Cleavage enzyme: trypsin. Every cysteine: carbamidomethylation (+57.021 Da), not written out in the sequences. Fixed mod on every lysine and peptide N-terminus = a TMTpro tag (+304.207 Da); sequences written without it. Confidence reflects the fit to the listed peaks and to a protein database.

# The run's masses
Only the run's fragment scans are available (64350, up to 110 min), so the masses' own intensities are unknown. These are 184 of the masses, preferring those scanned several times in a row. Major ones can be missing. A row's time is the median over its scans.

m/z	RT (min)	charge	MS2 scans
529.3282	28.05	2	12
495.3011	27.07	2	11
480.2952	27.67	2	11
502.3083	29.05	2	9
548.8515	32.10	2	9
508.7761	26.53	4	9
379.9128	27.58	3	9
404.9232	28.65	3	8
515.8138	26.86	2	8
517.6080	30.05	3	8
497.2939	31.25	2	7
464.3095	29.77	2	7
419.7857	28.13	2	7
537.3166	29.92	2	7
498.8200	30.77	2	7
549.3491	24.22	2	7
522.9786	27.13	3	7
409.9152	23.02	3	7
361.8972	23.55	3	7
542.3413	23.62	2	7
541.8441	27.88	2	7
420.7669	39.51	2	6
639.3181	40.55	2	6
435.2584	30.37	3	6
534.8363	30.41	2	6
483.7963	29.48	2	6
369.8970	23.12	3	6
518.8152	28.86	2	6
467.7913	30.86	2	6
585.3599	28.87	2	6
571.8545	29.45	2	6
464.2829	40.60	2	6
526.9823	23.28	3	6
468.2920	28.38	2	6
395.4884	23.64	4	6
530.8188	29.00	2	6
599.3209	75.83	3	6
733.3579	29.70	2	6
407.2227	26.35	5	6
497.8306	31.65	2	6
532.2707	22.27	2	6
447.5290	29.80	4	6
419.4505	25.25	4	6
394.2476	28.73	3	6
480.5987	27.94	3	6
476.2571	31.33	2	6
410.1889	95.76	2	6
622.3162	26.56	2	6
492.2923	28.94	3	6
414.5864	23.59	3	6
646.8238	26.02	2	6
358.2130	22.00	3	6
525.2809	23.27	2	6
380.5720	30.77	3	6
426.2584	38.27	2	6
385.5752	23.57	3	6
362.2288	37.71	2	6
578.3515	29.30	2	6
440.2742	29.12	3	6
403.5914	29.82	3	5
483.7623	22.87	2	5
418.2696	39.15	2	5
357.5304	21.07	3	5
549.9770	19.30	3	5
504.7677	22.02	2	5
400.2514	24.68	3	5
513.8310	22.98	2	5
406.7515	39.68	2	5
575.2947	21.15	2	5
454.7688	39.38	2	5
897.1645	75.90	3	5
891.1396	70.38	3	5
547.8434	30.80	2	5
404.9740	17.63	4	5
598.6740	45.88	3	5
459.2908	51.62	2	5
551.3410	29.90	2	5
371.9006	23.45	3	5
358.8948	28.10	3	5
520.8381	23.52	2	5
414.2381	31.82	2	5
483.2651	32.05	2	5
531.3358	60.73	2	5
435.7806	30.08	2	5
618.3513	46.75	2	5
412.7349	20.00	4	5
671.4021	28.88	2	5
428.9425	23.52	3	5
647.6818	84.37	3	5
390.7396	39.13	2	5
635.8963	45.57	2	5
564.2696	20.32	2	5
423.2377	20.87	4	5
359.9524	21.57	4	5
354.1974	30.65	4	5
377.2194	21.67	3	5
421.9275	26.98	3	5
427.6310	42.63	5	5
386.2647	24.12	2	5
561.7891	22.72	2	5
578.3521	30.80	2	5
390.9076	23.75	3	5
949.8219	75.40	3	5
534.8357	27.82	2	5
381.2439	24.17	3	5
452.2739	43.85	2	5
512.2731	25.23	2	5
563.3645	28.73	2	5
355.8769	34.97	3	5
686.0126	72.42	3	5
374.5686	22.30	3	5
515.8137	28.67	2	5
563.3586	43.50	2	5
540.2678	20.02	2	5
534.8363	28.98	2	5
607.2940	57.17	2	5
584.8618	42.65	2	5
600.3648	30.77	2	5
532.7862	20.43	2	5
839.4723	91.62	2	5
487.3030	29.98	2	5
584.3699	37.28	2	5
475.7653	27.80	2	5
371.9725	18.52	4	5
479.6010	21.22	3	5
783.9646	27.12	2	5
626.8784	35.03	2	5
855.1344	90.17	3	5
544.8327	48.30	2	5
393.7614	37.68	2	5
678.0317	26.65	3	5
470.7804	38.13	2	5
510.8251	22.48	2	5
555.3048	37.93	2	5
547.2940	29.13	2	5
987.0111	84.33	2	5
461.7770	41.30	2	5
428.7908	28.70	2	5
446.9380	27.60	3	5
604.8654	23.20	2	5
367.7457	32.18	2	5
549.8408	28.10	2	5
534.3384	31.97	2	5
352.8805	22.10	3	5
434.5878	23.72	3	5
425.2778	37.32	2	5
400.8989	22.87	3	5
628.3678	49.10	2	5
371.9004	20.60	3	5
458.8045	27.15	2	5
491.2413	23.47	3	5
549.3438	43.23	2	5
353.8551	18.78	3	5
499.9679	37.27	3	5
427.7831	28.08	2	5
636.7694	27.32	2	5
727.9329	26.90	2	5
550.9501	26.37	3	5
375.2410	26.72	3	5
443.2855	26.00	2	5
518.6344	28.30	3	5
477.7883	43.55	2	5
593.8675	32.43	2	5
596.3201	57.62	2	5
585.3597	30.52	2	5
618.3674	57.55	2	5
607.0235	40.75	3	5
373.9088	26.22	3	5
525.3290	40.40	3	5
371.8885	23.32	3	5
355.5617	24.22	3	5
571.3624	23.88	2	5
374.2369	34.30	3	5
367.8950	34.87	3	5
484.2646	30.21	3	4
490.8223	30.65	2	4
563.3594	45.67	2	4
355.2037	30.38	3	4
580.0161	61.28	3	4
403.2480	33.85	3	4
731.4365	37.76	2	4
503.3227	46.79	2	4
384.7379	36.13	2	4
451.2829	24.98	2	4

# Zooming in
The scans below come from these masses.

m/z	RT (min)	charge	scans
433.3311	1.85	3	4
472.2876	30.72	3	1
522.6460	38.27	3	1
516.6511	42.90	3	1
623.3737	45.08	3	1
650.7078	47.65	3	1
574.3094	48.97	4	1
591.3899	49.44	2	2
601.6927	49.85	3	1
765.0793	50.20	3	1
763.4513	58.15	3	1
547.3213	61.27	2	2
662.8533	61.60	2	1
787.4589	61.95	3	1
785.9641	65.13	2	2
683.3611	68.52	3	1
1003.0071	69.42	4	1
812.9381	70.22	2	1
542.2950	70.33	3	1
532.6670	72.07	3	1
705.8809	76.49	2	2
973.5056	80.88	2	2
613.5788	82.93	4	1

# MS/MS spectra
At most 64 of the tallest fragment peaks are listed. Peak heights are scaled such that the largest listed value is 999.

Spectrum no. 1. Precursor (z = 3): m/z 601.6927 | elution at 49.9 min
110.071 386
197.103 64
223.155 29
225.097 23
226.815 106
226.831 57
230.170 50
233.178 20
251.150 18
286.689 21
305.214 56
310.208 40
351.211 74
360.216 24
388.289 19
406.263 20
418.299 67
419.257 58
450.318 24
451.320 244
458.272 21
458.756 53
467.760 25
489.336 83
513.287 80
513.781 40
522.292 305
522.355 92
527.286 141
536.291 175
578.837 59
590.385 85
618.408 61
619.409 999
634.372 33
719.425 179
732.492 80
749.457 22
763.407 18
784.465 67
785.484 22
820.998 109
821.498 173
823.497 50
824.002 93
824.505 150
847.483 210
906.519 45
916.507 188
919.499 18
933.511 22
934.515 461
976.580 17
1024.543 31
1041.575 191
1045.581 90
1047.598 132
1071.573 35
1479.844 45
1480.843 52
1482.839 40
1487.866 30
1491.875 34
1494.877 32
Fragment matches:
110.071 → immonium H
197.103 → int. SH-CO
223.155 → int. HI-CO
225.097 → int. SH
251.150 → int. HI
305.214 → cleaved tag
310.208 → y3^2+
418.299 → b1
451.320 → y1
489.336 → b2
522.355 → y2
527.286 → b7-H2O^2+
536.291 → b7^2+
590.385 → b3
619.409 → y3
719.425 → b4
732.492 → y4
847.483 → b5
906.519 → a6
916.507 → b6-H2O
934.515 → b6
1071.573 → b7
ID: LATQ[Deamidated]QSHIPAK (confidence 0.99)

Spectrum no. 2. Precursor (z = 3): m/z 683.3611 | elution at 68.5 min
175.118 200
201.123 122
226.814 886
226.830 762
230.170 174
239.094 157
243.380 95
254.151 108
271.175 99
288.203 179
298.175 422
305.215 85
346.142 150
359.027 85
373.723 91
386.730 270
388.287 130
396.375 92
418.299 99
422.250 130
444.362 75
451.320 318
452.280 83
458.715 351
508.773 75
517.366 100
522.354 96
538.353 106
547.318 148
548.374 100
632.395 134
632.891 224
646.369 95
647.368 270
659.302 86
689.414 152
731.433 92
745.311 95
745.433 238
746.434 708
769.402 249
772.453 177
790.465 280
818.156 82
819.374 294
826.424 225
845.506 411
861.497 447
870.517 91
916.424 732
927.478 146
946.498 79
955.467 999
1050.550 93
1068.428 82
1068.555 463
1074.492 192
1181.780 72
Fragment matches:
175.118 → y1
305.215 → cleaved tag
418.299 → b1
458.715 → y9^2+
517.366 → b2
632.395 → b3
689.414 → b4
772.453 → b5-H2O
790.465 → b5
819.374 → y8
861.497 → b6
916.424 → y9
1074.492 → y11
ID: LVDGTAISAPGGGSAEWR (confidence 0.99)

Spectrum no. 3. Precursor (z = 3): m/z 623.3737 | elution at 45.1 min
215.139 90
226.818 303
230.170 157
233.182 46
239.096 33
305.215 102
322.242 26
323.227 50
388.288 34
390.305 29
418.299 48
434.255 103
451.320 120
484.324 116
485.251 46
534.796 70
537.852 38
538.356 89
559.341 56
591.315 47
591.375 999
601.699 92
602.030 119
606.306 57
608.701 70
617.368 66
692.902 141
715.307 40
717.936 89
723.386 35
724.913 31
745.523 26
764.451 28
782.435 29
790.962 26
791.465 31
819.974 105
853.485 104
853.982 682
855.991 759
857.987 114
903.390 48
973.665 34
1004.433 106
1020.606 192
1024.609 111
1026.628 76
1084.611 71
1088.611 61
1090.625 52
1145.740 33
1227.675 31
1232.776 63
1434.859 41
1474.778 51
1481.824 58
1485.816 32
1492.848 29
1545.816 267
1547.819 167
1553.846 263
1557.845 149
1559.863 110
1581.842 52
Fragment matches:
305.215 → cleaved tag
434.255 → b1
484.324 → y4
537.852 → y7^2+
617.368 → parent-H2O^3+
692.902 → b8^2+
717.936 → y11^2+
723.386 → b4
782.435 → b10-NH3^2+
790.962 → b10^2+
791.465 → b10^2+ M+1
973.665 → y6
1145.740 → y8
1232.776 → y9
1434.859 → y11
1481.824 → b9
ID: ETTSATGKPVLR (confidence 0.90)

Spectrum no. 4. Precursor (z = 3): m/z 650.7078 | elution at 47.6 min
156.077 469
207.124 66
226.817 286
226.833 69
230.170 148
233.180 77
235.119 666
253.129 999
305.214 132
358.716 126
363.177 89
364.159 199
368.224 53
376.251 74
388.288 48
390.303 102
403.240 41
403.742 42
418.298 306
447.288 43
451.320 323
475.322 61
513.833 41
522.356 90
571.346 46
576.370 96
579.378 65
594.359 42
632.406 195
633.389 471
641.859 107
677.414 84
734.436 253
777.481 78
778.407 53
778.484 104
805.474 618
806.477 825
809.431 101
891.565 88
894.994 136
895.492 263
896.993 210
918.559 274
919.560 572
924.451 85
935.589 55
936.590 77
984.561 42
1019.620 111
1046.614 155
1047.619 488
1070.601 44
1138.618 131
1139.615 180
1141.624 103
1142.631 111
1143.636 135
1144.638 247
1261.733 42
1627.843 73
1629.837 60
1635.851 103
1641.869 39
Fragment matches:
305.214 → cleaved tag
376.251 → b1
447.288 → b2
451.320 → y1
513.833 → b4^2+
571.346 → b5^2+
579.378 → y2
594.359 → b3
809.431 → y4
924.451 → y5
ID: AAFKN[Deamidated]DDQK (confidence 0.90)

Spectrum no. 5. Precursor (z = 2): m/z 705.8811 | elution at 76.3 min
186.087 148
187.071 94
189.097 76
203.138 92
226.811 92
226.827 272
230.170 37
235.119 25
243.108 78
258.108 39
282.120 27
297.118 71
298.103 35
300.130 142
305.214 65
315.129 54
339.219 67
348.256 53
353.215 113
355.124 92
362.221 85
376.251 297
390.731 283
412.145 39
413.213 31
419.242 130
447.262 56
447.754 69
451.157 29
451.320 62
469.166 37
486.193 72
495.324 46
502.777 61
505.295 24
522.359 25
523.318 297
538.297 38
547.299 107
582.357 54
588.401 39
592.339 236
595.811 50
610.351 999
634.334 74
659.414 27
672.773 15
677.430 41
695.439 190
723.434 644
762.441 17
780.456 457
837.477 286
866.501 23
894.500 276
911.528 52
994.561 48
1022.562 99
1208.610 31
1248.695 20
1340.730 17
Fragment matches:
186.087 → int. GQ
187.071 → int. AD
203.138 → y2
243.108 → int. GGQ
258.108 → int. ADA
300.130 → int. GGGQ
305.214 → cleaved tag
315.129 → int. QAD
348.256 → a1
376.251 → b1
495.324 → a2
523.318 → b2
582.357 → a3
592.339 → b3-H2O
610.351 → b3
695.439 → a4
723.434 → b4
762.441 → b5-H2O
780.456 → b5
837.477 → b6
866.501 → a7
894.500 → b7
994.561 → a8
1022.562 → b8
1208.610 → b10
ID: AFSIGGGQADAL (confidence 0.99)

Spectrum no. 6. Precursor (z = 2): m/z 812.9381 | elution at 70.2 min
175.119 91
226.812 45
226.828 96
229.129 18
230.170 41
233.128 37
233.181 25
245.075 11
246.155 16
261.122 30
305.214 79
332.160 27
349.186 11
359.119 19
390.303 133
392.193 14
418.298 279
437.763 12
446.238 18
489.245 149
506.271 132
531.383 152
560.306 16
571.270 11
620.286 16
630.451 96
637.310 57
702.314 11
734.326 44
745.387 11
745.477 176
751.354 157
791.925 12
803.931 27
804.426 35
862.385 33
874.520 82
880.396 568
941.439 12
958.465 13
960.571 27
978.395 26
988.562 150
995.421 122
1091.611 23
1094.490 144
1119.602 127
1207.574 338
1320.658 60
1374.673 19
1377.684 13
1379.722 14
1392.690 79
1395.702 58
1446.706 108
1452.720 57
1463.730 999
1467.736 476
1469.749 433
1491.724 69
Fragment matches:
175.119 → y1
229.129 → y2-NH3
233.128 → int. PY-CO
245.075 → int. DE
246.155 → y2
261.122 → int. PY
305.214 → cleaved tag
332.160 → int. PYA
359.119 → int. DEN
390.303 → a1
392.193 → y3-NH3
418.298 → b1
489.245 → y4-NH3
506.271 → y4
531.383 → b2
620.286 → y5-NH3
630.451 → b3
637.310 → y5
734.326 → y6-NH3
745.477 → b4
751.354 → y6
803.931 → parent-H2O^2+
804.426 → parent-NH3^2+
862.385 → y7-H2O
874.520 → b5
880.396 → y7
960.571 → a6
978.395 → y8-NH3
988.562 → b6
995.421 → y8
1091.611 → a7
1094.490 → y9
1119.602 → b7
1207.574 → y10
1379.722 → b9
ID: ILVDENMPYAR (confidence 0.99)

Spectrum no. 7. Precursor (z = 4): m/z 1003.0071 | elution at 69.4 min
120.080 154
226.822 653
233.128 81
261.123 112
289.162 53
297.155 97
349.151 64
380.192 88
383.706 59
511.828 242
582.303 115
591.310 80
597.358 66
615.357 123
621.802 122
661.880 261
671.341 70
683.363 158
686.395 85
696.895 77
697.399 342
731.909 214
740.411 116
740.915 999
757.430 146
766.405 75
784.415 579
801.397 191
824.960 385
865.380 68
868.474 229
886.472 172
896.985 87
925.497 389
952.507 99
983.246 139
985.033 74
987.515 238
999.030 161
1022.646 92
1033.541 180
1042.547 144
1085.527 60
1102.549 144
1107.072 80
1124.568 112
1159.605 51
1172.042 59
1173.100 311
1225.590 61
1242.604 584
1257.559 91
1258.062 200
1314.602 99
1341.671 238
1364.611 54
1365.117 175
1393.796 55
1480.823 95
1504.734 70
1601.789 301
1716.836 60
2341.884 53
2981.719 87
Fragment matches: nothing assigned
ID: unknown

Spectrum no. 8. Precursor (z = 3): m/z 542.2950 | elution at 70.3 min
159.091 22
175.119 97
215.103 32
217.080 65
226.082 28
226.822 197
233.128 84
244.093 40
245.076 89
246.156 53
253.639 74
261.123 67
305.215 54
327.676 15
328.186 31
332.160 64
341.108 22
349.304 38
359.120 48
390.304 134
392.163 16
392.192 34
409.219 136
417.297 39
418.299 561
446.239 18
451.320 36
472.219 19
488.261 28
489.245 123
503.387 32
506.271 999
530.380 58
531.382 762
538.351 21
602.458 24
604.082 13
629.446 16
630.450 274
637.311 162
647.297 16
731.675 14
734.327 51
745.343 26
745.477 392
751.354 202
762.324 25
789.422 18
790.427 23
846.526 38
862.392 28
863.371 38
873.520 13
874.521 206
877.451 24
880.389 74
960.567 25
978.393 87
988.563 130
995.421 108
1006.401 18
The same neutral mass as scan 6, at another charge and at about the same time. Shared peaks include that scan's b6, y1, y2, y4, y5, y6, y7 and y8.
Fragment matches:
175.119 → y1
215.103 → int. VD
217.080 → int. DE-CO
226.082 → int. EN-H2O
233.128 → int. PY-CO
244.093 → int. EN
245.076 → int. DE
246.156 → y2
253.639 → y4^2+
261.123 → int. PY
305.215 → cleaved tag
328.186 → int. LVD
332.160 → int. PYA
341.108 → int. DEN-H2O
359.120 → int. DEN
390.304 → a1
392.163 → int. MPY
392.192 → y3-NH3
409.219 → y3
418.299 → b1
488.261 → y4-H2O
489.245 → y4-NH3
503.387 → a2
506.271 → y4
531.382 → b2
602.458 → a3
630.450 → b3
637.311 → y5
734.327 → y6-NH3
745.477 → b4
751.354 → y6
846.526 → a5
862.392 → y7-H2O
863.371 → y7-NH3
874.521 → b5
880.389 → y7
960.567 → a6
978.393 → y8-NH3
988.563 → b6
995.421 → y8
ID: ILVDENMPYAR (confidence 0.99)

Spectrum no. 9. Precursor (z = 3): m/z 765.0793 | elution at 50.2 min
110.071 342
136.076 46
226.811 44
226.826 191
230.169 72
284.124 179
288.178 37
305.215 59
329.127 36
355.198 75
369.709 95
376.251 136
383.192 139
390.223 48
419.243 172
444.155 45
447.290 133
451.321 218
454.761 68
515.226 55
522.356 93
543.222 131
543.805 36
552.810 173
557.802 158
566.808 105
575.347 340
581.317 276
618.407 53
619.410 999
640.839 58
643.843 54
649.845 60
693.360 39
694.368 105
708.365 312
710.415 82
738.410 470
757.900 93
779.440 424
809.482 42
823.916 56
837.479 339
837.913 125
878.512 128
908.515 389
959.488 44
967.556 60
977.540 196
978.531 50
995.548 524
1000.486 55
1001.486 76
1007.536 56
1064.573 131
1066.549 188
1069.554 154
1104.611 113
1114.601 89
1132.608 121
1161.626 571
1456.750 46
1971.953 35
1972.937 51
Fragment matches:
110.071 → immonium H
136.076 → immonium Y
284.124 → int. PGE
305.215 → cleaved tag
329.127 → int. CPA
376.251 → b1
383.192 → int. PGEV
390.223 → y4^2+
447.290 → b2
451.321 → y1
522.356 → y2
543.222 → int. PGEVC
557.802 → b8-H2O^2+
566.808 → b8^2+
575.347 → b3
581.317 → y8^2+
619.410 → y3
640.839 → y9-H2O^2+
643.843 → b10^2+
649.845 → y9^2+
693.360 → y10^2+
708.365 → b11^2+
710.415 → a4
738.410 → b4
757.900 → b12^2+
779.440 → y4
809.482 → a5
837.479 → b5
837.913 → b13^2+
878.512 → y5
908.515 → b6
959.488 → y15^2+
967.556 → a7
977.540 → b7-H2O
995.548 → b7
1064.573 → y7
1104.611 → a8
1114.601 → b8-H2O
1132.608 → b8
1161.626 → y8
1456.750 → y11
ID: AAQYVASHPGEVCPAK (confidence 0.99)

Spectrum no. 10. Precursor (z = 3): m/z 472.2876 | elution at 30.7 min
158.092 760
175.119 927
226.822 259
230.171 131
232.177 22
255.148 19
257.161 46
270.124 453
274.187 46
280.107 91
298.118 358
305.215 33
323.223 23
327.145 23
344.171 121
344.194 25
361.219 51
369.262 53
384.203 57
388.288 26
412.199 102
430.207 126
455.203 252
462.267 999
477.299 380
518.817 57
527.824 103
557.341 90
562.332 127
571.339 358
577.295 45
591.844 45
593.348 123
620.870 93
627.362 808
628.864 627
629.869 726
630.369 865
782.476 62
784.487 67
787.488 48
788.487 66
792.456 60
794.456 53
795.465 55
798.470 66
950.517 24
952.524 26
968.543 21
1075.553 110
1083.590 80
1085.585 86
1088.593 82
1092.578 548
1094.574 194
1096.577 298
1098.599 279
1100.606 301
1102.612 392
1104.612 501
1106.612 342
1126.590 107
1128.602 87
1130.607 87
Fragment matches:
158.092 → y1-NH3
175.119 → y1
257.161 → y2-NH3
274.187 → y2
305.215 → cleaved tag
344.194 → y3-NH3
361.219 → y3
369.262 → b1^2+
462.267 → y4
477.299 → b3^2+
518.817 → b4-H2O^2+
527.824 → b4^2+
562.332 → b5-H2O^2+
571.339 → b5^2+
577.295 → y5
620.870 → b6^2+
ID: KTDTSVR (confidence 0.99)

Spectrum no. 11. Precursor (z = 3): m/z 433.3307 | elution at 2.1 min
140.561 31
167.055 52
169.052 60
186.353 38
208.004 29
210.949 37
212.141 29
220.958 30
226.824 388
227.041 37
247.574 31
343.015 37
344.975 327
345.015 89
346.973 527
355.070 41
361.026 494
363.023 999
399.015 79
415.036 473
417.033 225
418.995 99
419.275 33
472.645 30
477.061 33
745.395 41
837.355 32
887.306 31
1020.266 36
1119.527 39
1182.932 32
Fragment matches: nothing assigned
ID: none found

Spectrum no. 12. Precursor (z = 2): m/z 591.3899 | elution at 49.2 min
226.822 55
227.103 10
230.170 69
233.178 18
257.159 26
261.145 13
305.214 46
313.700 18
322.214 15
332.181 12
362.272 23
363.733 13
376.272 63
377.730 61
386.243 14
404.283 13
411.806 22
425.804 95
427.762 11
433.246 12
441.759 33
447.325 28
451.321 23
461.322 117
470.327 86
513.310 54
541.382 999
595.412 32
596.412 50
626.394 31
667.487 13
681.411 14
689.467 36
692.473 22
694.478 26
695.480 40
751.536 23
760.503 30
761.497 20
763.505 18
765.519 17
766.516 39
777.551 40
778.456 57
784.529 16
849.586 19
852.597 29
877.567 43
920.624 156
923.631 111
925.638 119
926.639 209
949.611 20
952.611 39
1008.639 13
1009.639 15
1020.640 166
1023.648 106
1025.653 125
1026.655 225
Fragment matches: nothing assigned
ID: unidentified

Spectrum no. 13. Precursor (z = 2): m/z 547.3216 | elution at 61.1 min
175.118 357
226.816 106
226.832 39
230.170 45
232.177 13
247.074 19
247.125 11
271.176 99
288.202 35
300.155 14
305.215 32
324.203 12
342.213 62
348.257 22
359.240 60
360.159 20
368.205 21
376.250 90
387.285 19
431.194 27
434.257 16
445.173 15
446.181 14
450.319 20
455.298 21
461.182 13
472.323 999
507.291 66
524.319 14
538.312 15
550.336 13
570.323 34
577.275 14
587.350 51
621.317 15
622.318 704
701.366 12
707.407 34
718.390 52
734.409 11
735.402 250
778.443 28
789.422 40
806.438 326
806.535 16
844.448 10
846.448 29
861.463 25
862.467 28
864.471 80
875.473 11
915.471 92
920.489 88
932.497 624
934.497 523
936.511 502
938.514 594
Fragment matches:
175.118 → y1
247.074 → int. MD
271.176 → y2-NH3
288.202 → y2
300.155 → int. DIA
305.215 → cleaved tag
342.213 → y3-NH3
348.257 → a1
359.240 → y3
360.159 → int. MDI
376.250 → b1
431.194 → int. MDIA
455.298 → y4-NH3
472.323 → y4
507.291 → b2
538.312 → parent-H2O^2+
570.323 → y5-NH3
587.350 → y5
622.318 → b3
701.366 → y6-NH3
707.407 → a4
718.390 → y6
735.402 → b4
778.443 → a5
806.438 → b5
ID: AMDIALR (confidence 0.75) or AMDIAIR (confidence 0.20)
Leucine and isoleucine cannot be told apart here.

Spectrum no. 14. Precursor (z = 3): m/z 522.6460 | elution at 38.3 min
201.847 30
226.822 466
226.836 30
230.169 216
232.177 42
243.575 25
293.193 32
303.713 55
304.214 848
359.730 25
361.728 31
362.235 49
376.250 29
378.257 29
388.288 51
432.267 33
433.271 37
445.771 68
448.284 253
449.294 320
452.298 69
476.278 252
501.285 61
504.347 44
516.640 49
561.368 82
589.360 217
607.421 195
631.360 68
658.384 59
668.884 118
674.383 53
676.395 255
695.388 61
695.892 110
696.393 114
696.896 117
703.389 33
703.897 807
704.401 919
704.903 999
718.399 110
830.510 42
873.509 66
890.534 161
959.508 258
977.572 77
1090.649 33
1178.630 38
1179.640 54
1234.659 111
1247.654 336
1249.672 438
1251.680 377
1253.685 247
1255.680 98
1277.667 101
Fragment matches:
304.214 → y2^2+
361.728 → y3^2+
362.235 → b1
445.771 → y5^2+
448.284 → a2
476.278 → b2
516.640 → parent-H2O^3+
561.368 → a3
589.360 → b3
607.421 → y2
658.384 → b4-H2O
676.395 → b4
873.509 → y5-NH3
890.534 → y5
959.508 → b7
977.572 → y6
1090.649 → y7
ID: GNLSPADKR (confidence 0.99)

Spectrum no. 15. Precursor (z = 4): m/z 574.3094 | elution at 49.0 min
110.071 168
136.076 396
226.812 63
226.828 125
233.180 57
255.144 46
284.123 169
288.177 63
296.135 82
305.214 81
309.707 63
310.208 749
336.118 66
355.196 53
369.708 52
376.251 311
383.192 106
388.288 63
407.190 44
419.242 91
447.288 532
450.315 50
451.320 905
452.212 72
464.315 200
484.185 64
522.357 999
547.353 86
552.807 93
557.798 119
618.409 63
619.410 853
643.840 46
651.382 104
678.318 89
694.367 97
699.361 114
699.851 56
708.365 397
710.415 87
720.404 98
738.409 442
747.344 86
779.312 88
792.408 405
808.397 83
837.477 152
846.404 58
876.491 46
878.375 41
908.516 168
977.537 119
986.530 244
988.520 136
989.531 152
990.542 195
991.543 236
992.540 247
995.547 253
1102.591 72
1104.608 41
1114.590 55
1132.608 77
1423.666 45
Fragment matches:
110.071 → immonium H
136.076 → immonium Y
284.123 → int. PGE
296.135 → int. ASH
305.214 → cleaved tag
310.208 → y3^2+
376.251 → b1
383.192 → int. PGEV
447.288 → b2
451.320 → y1
522.357 → y2
547.353 → a3
557.798 → b8-H2O^2+
619.410 → y3
643.840 → b10^2+
699.361 → b11-H2O^2+
699.851 → b11-NH3^2+
708.365 → b11^2+
710.415 → a4
720.404 → b4-H2O
738.409 → b4
837.477 → b5
908.516 → b6
977.537 → b7-H2O
989.531 → y6-H2O
990.542 → y6-H2O M+1
991.543 → y6-H2O M+2
992.540 → y6-H2O M+3
995.547 → b7
1104.608 → a8
1114.590 → b8-H2O
1132.608 → b8
ID: AAQYVASHPGEVCPAK as its M+1 isotope (confidence 0.90)

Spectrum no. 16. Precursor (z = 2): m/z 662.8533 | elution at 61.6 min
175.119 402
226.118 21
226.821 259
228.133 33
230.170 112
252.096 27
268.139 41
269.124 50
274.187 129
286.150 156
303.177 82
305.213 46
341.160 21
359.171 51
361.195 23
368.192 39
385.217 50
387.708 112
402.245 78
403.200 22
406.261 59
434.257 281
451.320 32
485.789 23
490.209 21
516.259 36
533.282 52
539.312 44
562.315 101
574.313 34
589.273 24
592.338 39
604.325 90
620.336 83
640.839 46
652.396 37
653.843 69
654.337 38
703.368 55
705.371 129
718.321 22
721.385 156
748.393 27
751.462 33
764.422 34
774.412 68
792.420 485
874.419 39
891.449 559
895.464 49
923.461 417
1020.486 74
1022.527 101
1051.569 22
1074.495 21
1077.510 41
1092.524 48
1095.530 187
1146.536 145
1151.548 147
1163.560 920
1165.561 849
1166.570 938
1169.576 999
Fragment matches:
175.119 → y1
286.150 → y2-NH3
303.177 → y2
305.213 → cleaved tag
341.160 → int. WTA-H2O
359.171 → int. WTA
385.217 → y3-NH3
402.245 → y3
403.200 → int. TAMV
406.261 → a1
434.257 → b1
490.209 → int. WTAM
516.259 → y4-NH3
533.282 → y4
592.338 → a2
604.325 → y5
620.336 → b2
653.843 → parent-H2O^2+
654.337 → parent-NH3^2+
703.368 → b3-H2O
705.371 → y6
721.385 → b3
764.422 → a4
774.412 → b4-H2O
792.420 → b4
874.419 → y7-NH3
891.449 → y7
895.464 → a5
923.461 → b5
1022.527 → b6
ID: EWTAMVQR (confidence 0.99)

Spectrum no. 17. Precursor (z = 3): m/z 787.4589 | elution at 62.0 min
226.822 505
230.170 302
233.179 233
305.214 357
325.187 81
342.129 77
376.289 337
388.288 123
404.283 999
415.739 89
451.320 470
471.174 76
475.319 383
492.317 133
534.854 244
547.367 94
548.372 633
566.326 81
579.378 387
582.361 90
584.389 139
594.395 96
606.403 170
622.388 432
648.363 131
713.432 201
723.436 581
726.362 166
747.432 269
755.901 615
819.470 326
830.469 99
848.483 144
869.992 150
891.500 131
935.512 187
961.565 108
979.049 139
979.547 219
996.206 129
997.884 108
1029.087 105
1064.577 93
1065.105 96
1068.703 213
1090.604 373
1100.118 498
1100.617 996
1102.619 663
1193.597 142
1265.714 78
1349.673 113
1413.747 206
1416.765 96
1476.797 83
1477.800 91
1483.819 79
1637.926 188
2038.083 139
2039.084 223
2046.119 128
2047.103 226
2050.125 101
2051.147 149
Fragment matches:
305.214 → cleaved tag
342.129 → int. PDE
376.289 → a1
404.283 → b1
451.320 → y1
471.174 → int. PDEE
475.319 → b2
534.854 → y5^2+
579.378 → y3
584.389 → y6^2+
594.395 → a3
622.388 → b3
713.432 → y8^2+
723.436 → b4
819.470 → y10^2+
869.992 → y11^2+
891.500 → b11^2+
935.512 → b6
979.049 → y13^2+
979.547 → y13^2+ M+1
1068.703 → y5
1193.597 → b8
1637.926 → y10
ID: VAFTPDEEVGKGAK (confidence 0.99)
Probable co-eluting peptide: ANTGVTLEPINSQNAPK/3 at m/z 788.11, with y2 548.372, b4 648.363, b5 747.432, b6 848.483, b7 961.565, b8 1090.604

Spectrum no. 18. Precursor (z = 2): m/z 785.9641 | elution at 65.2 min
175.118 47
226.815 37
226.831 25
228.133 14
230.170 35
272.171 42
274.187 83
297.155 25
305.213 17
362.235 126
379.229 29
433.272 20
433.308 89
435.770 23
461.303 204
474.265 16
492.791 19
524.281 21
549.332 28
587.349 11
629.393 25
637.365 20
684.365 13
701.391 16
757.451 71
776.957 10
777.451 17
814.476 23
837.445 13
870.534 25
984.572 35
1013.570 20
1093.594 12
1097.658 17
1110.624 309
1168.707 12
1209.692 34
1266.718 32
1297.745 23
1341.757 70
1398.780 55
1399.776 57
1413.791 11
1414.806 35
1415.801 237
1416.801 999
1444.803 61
Fragment matches:
175.118 → y1
274.187 → y2
297.155 → int. PAQ
305.213 → cleaved tag
362.235 → b1
433.308 → a2
461.303 → b2
474.265 → y4
524.281 → int. PAQIN
587.349 → y5
629.393 → b4
637.365 → int. PAQINI
684.365 → y6-NH3
701.391 → y6
757.451 → b5
776.957 → parent-H2O^2+
777.451 → parent-NH3^2+
814.476 → y7
870.534 → b6
984.572 → b7
1013.570 → y9
1093.594 → y10-NH3
1097.658 → b8
1110.624 → y10
1168.707 → b9
1209.692 → y11
1297.745 → b10
ID: GVPAQINIAEVR (confidence 0.99)

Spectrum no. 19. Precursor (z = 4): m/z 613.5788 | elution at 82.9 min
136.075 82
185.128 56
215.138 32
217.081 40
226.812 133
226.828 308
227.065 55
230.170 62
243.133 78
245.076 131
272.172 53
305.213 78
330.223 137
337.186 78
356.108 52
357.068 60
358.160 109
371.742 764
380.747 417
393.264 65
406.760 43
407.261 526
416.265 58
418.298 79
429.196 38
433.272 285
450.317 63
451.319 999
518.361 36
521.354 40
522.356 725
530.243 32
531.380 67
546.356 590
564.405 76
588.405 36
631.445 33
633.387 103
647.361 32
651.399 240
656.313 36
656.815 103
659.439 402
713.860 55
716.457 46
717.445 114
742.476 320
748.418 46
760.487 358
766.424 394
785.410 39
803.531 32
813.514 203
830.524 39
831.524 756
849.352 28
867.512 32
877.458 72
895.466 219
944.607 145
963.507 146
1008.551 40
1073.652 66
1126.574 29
Fragment matches:
136.075 → immonium Y
305.213 → cleaved tag
418.298 → b1
451.319 → y1
531.380 → b2
564.405 → y2
588.405 → b3
717.445 → b4
867.512 → y5
963.507 → b6
1126.574 → b7
ID: LLGEMDYVTGNSSSELK (confidence 0.99)

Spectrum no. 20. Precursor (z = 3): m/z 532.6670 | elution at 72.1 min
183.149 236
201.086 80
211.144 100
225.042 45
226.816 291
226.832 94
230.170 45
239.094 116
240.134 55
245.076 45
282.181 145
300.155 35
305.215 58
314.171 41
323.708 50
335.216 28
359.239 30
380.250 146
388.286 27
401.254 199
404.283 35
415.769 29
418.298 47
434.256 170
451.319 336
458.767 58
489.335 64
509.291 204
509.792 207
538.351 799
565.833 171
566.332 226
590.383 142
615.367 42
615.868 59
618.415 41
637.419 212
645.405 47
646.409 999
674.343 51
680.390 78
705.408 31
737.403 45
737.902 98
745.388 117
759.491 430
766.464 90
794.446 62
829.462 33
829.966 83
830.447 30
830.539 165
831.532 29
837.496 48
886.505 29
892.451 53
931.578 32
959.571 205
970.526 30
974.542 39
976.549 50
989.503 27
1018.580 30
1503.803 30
Fragment matches:
201.086 → int. AE
300.155 → int. AEV
305.215 → cleaved tag
314.171 → int. LAE
434.256 → b1
451.319 → y1
538.351 → y2
618.415 → a3
637.419 → y3
646.409 → b3
759.491 → b4
766.464 → y4
837.496 → y5
931.578 → a6
959.571 → b6
ID: EVILAEVSK (confidence 0.99)

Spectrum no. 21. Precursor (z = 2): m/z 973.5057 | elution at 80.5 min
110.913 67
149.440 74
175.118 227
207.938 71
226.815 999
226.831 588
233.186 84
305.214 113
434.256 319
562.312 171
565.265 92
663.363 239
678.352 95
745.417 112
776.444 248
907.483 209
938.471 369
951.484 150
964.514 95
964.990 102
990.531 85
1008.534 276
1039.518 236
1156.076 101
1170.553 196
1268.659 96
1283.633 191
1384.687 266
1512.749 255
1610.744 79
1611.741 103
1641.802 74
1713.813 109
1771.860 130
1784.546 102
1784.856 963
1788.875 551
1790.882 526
Fragment matches:
175.118 → y1
305.214 → cleaved tag
434.256 → b1
562.312 → b2
565.265 → y4
663.363 → b3
678.352 → y5
776.444 → b4
907.483 → b5
938.471 → y7
964.990 → parent-NH3^2+
990.531 → b6-H2O
1008.534 → b6
1039.518 → y8
1170.553 → y9
1268.659 → b8
1283.633 → y10
1384.687 → y11
1512.749 → y12
1771.860 → b12
ID: EQTLMTPYLQFDR (confidence 0.99)

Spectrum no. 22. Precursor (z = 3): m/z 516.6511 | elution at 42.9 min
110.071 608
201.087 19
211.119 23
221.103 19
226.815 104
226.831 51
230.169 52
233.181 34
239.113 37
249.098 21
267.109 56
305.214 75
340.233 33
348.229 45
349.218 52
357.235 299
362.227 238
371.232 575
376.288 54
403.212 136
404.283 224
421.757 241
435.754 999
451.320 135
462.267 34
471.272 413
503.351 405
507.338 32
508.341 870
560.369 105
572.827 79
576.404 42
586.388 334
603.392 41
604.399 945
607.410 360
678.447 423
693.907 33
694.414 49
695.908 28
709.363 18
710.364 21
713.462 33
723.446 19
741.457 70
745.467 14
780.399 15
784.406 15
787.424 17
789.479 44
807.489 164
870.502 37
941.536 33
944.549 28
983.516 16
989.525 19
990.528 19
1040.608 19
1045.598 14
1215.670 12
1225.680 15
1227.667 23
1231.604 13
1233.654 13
Fragment matches:
110.071 → immonium H
201.087 → int. EA
211.119 → int. TH-CO
221.103 → int. TH-H2O
239.113 → int. TH
249.098 → int. HE-H2O
267.109 → int. HE
305.214 → cleaved tag
362.227 → b4-H2O^2+
371.232 → b4^2+
376.288 → a1
404.283 → b1
435.754 → b5^2+
451.320 → y1
462.267 → b6-H2O^2+
471.272 → b6^2+
503.351 → b2
508.341 → y2
576.404 → a3
586.388 → b3-H2O
604.399 → b3
607.410 → y3
678.447 → y4
713.462 → a4
723.446 → b4-H2O
741.457 → b4
789.479 → y5-H2O
807.489 → y5
870.502 → b5
941.536 → b6
944.549 → y6
1040.608 → b7
1045.598 → y7
ID: VVTHEAVGK (confidence 0.99)

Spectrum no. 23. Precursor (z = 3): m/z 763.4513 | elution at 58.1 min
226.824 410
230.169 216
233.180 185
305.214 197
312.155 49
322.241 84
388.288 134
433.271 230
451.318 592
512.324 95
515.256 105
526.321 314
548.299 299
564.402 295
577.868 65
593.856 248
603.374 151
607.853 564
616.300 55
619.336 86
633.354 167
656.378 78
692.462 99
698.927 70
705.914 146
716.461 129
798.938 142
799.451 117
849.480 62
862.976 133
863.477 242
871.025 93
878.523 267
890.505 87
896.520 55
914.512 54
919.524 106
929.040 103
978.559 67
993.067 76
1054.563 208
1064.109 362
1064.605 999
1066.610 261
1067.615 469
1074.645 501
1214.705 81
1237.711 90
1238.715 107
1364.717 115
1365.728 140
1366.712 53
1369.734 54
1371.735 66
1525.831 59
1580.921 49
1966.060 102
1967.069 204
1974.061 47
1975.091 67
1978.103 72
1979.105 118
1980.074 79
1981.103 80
Fragment matches:
305.214 → cleaved tag
312.155 → int. PVD
433.271 → b1
451.318 → y1
526.321 → b4^2+
548.299 → b2
564.402 → y2
607.853 → b5^2+
619.336 → b3
656.378 → b6^2+
692.462 → y3
705.914 → b7^2+
798.938 → b9^2+
862.976 → b10^2+
863.477 → b10^2+ M+1
871.025 → y10^2+
878.523 → y5
919.524 → b11^2+
1074.645 → y7
1214.705 → b5
1237.711 → y8
1238.715 → y8 M+1
ID: QDAKYPVDAQLK (confidence 0.99)

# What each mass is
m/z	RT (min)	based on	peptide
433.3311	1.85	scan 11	unlabelled
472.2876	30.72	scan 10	KTDTSVR
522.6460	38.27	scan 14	GNLSPADKR
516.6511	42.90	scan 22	VVTHEAVGK
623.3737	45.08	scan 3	ETTSATGKPVLR
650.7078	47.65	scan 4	AAFKN[Deamidated]DDQK
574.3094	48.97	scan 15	AAQYVASHPGEVCPAK as its M+1 isotope
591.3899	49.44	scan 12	unlabelled
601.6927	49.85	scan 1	LATQ[Deamidated]QSHIPAK
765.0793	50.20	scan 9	AAQYVASHPGEVCPAK
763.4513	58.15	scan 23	QDAKYPVDAQLK
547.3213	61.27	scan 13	AMDIALR (I or L uncertain)
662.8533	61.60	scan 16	EWTAMVQR
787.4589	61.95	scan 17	VAFTPDEEVGKGAK
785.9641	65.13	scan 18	GVPAQINIAEVR
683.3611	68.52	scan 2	LVDGTAISAPGGGSAEWR
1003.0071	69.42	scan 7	unlabelled
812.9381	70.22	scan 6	ILVDENMPYAR
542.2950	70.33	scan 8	ILVDENMPYAR
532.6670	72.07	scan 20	EVILAEVSK
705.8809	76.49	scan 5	AFSIGGGQADAL
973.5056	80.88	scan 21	EQTLMTPYLQFDR
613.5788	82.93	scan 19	LLGEMDYVTGNSSSELK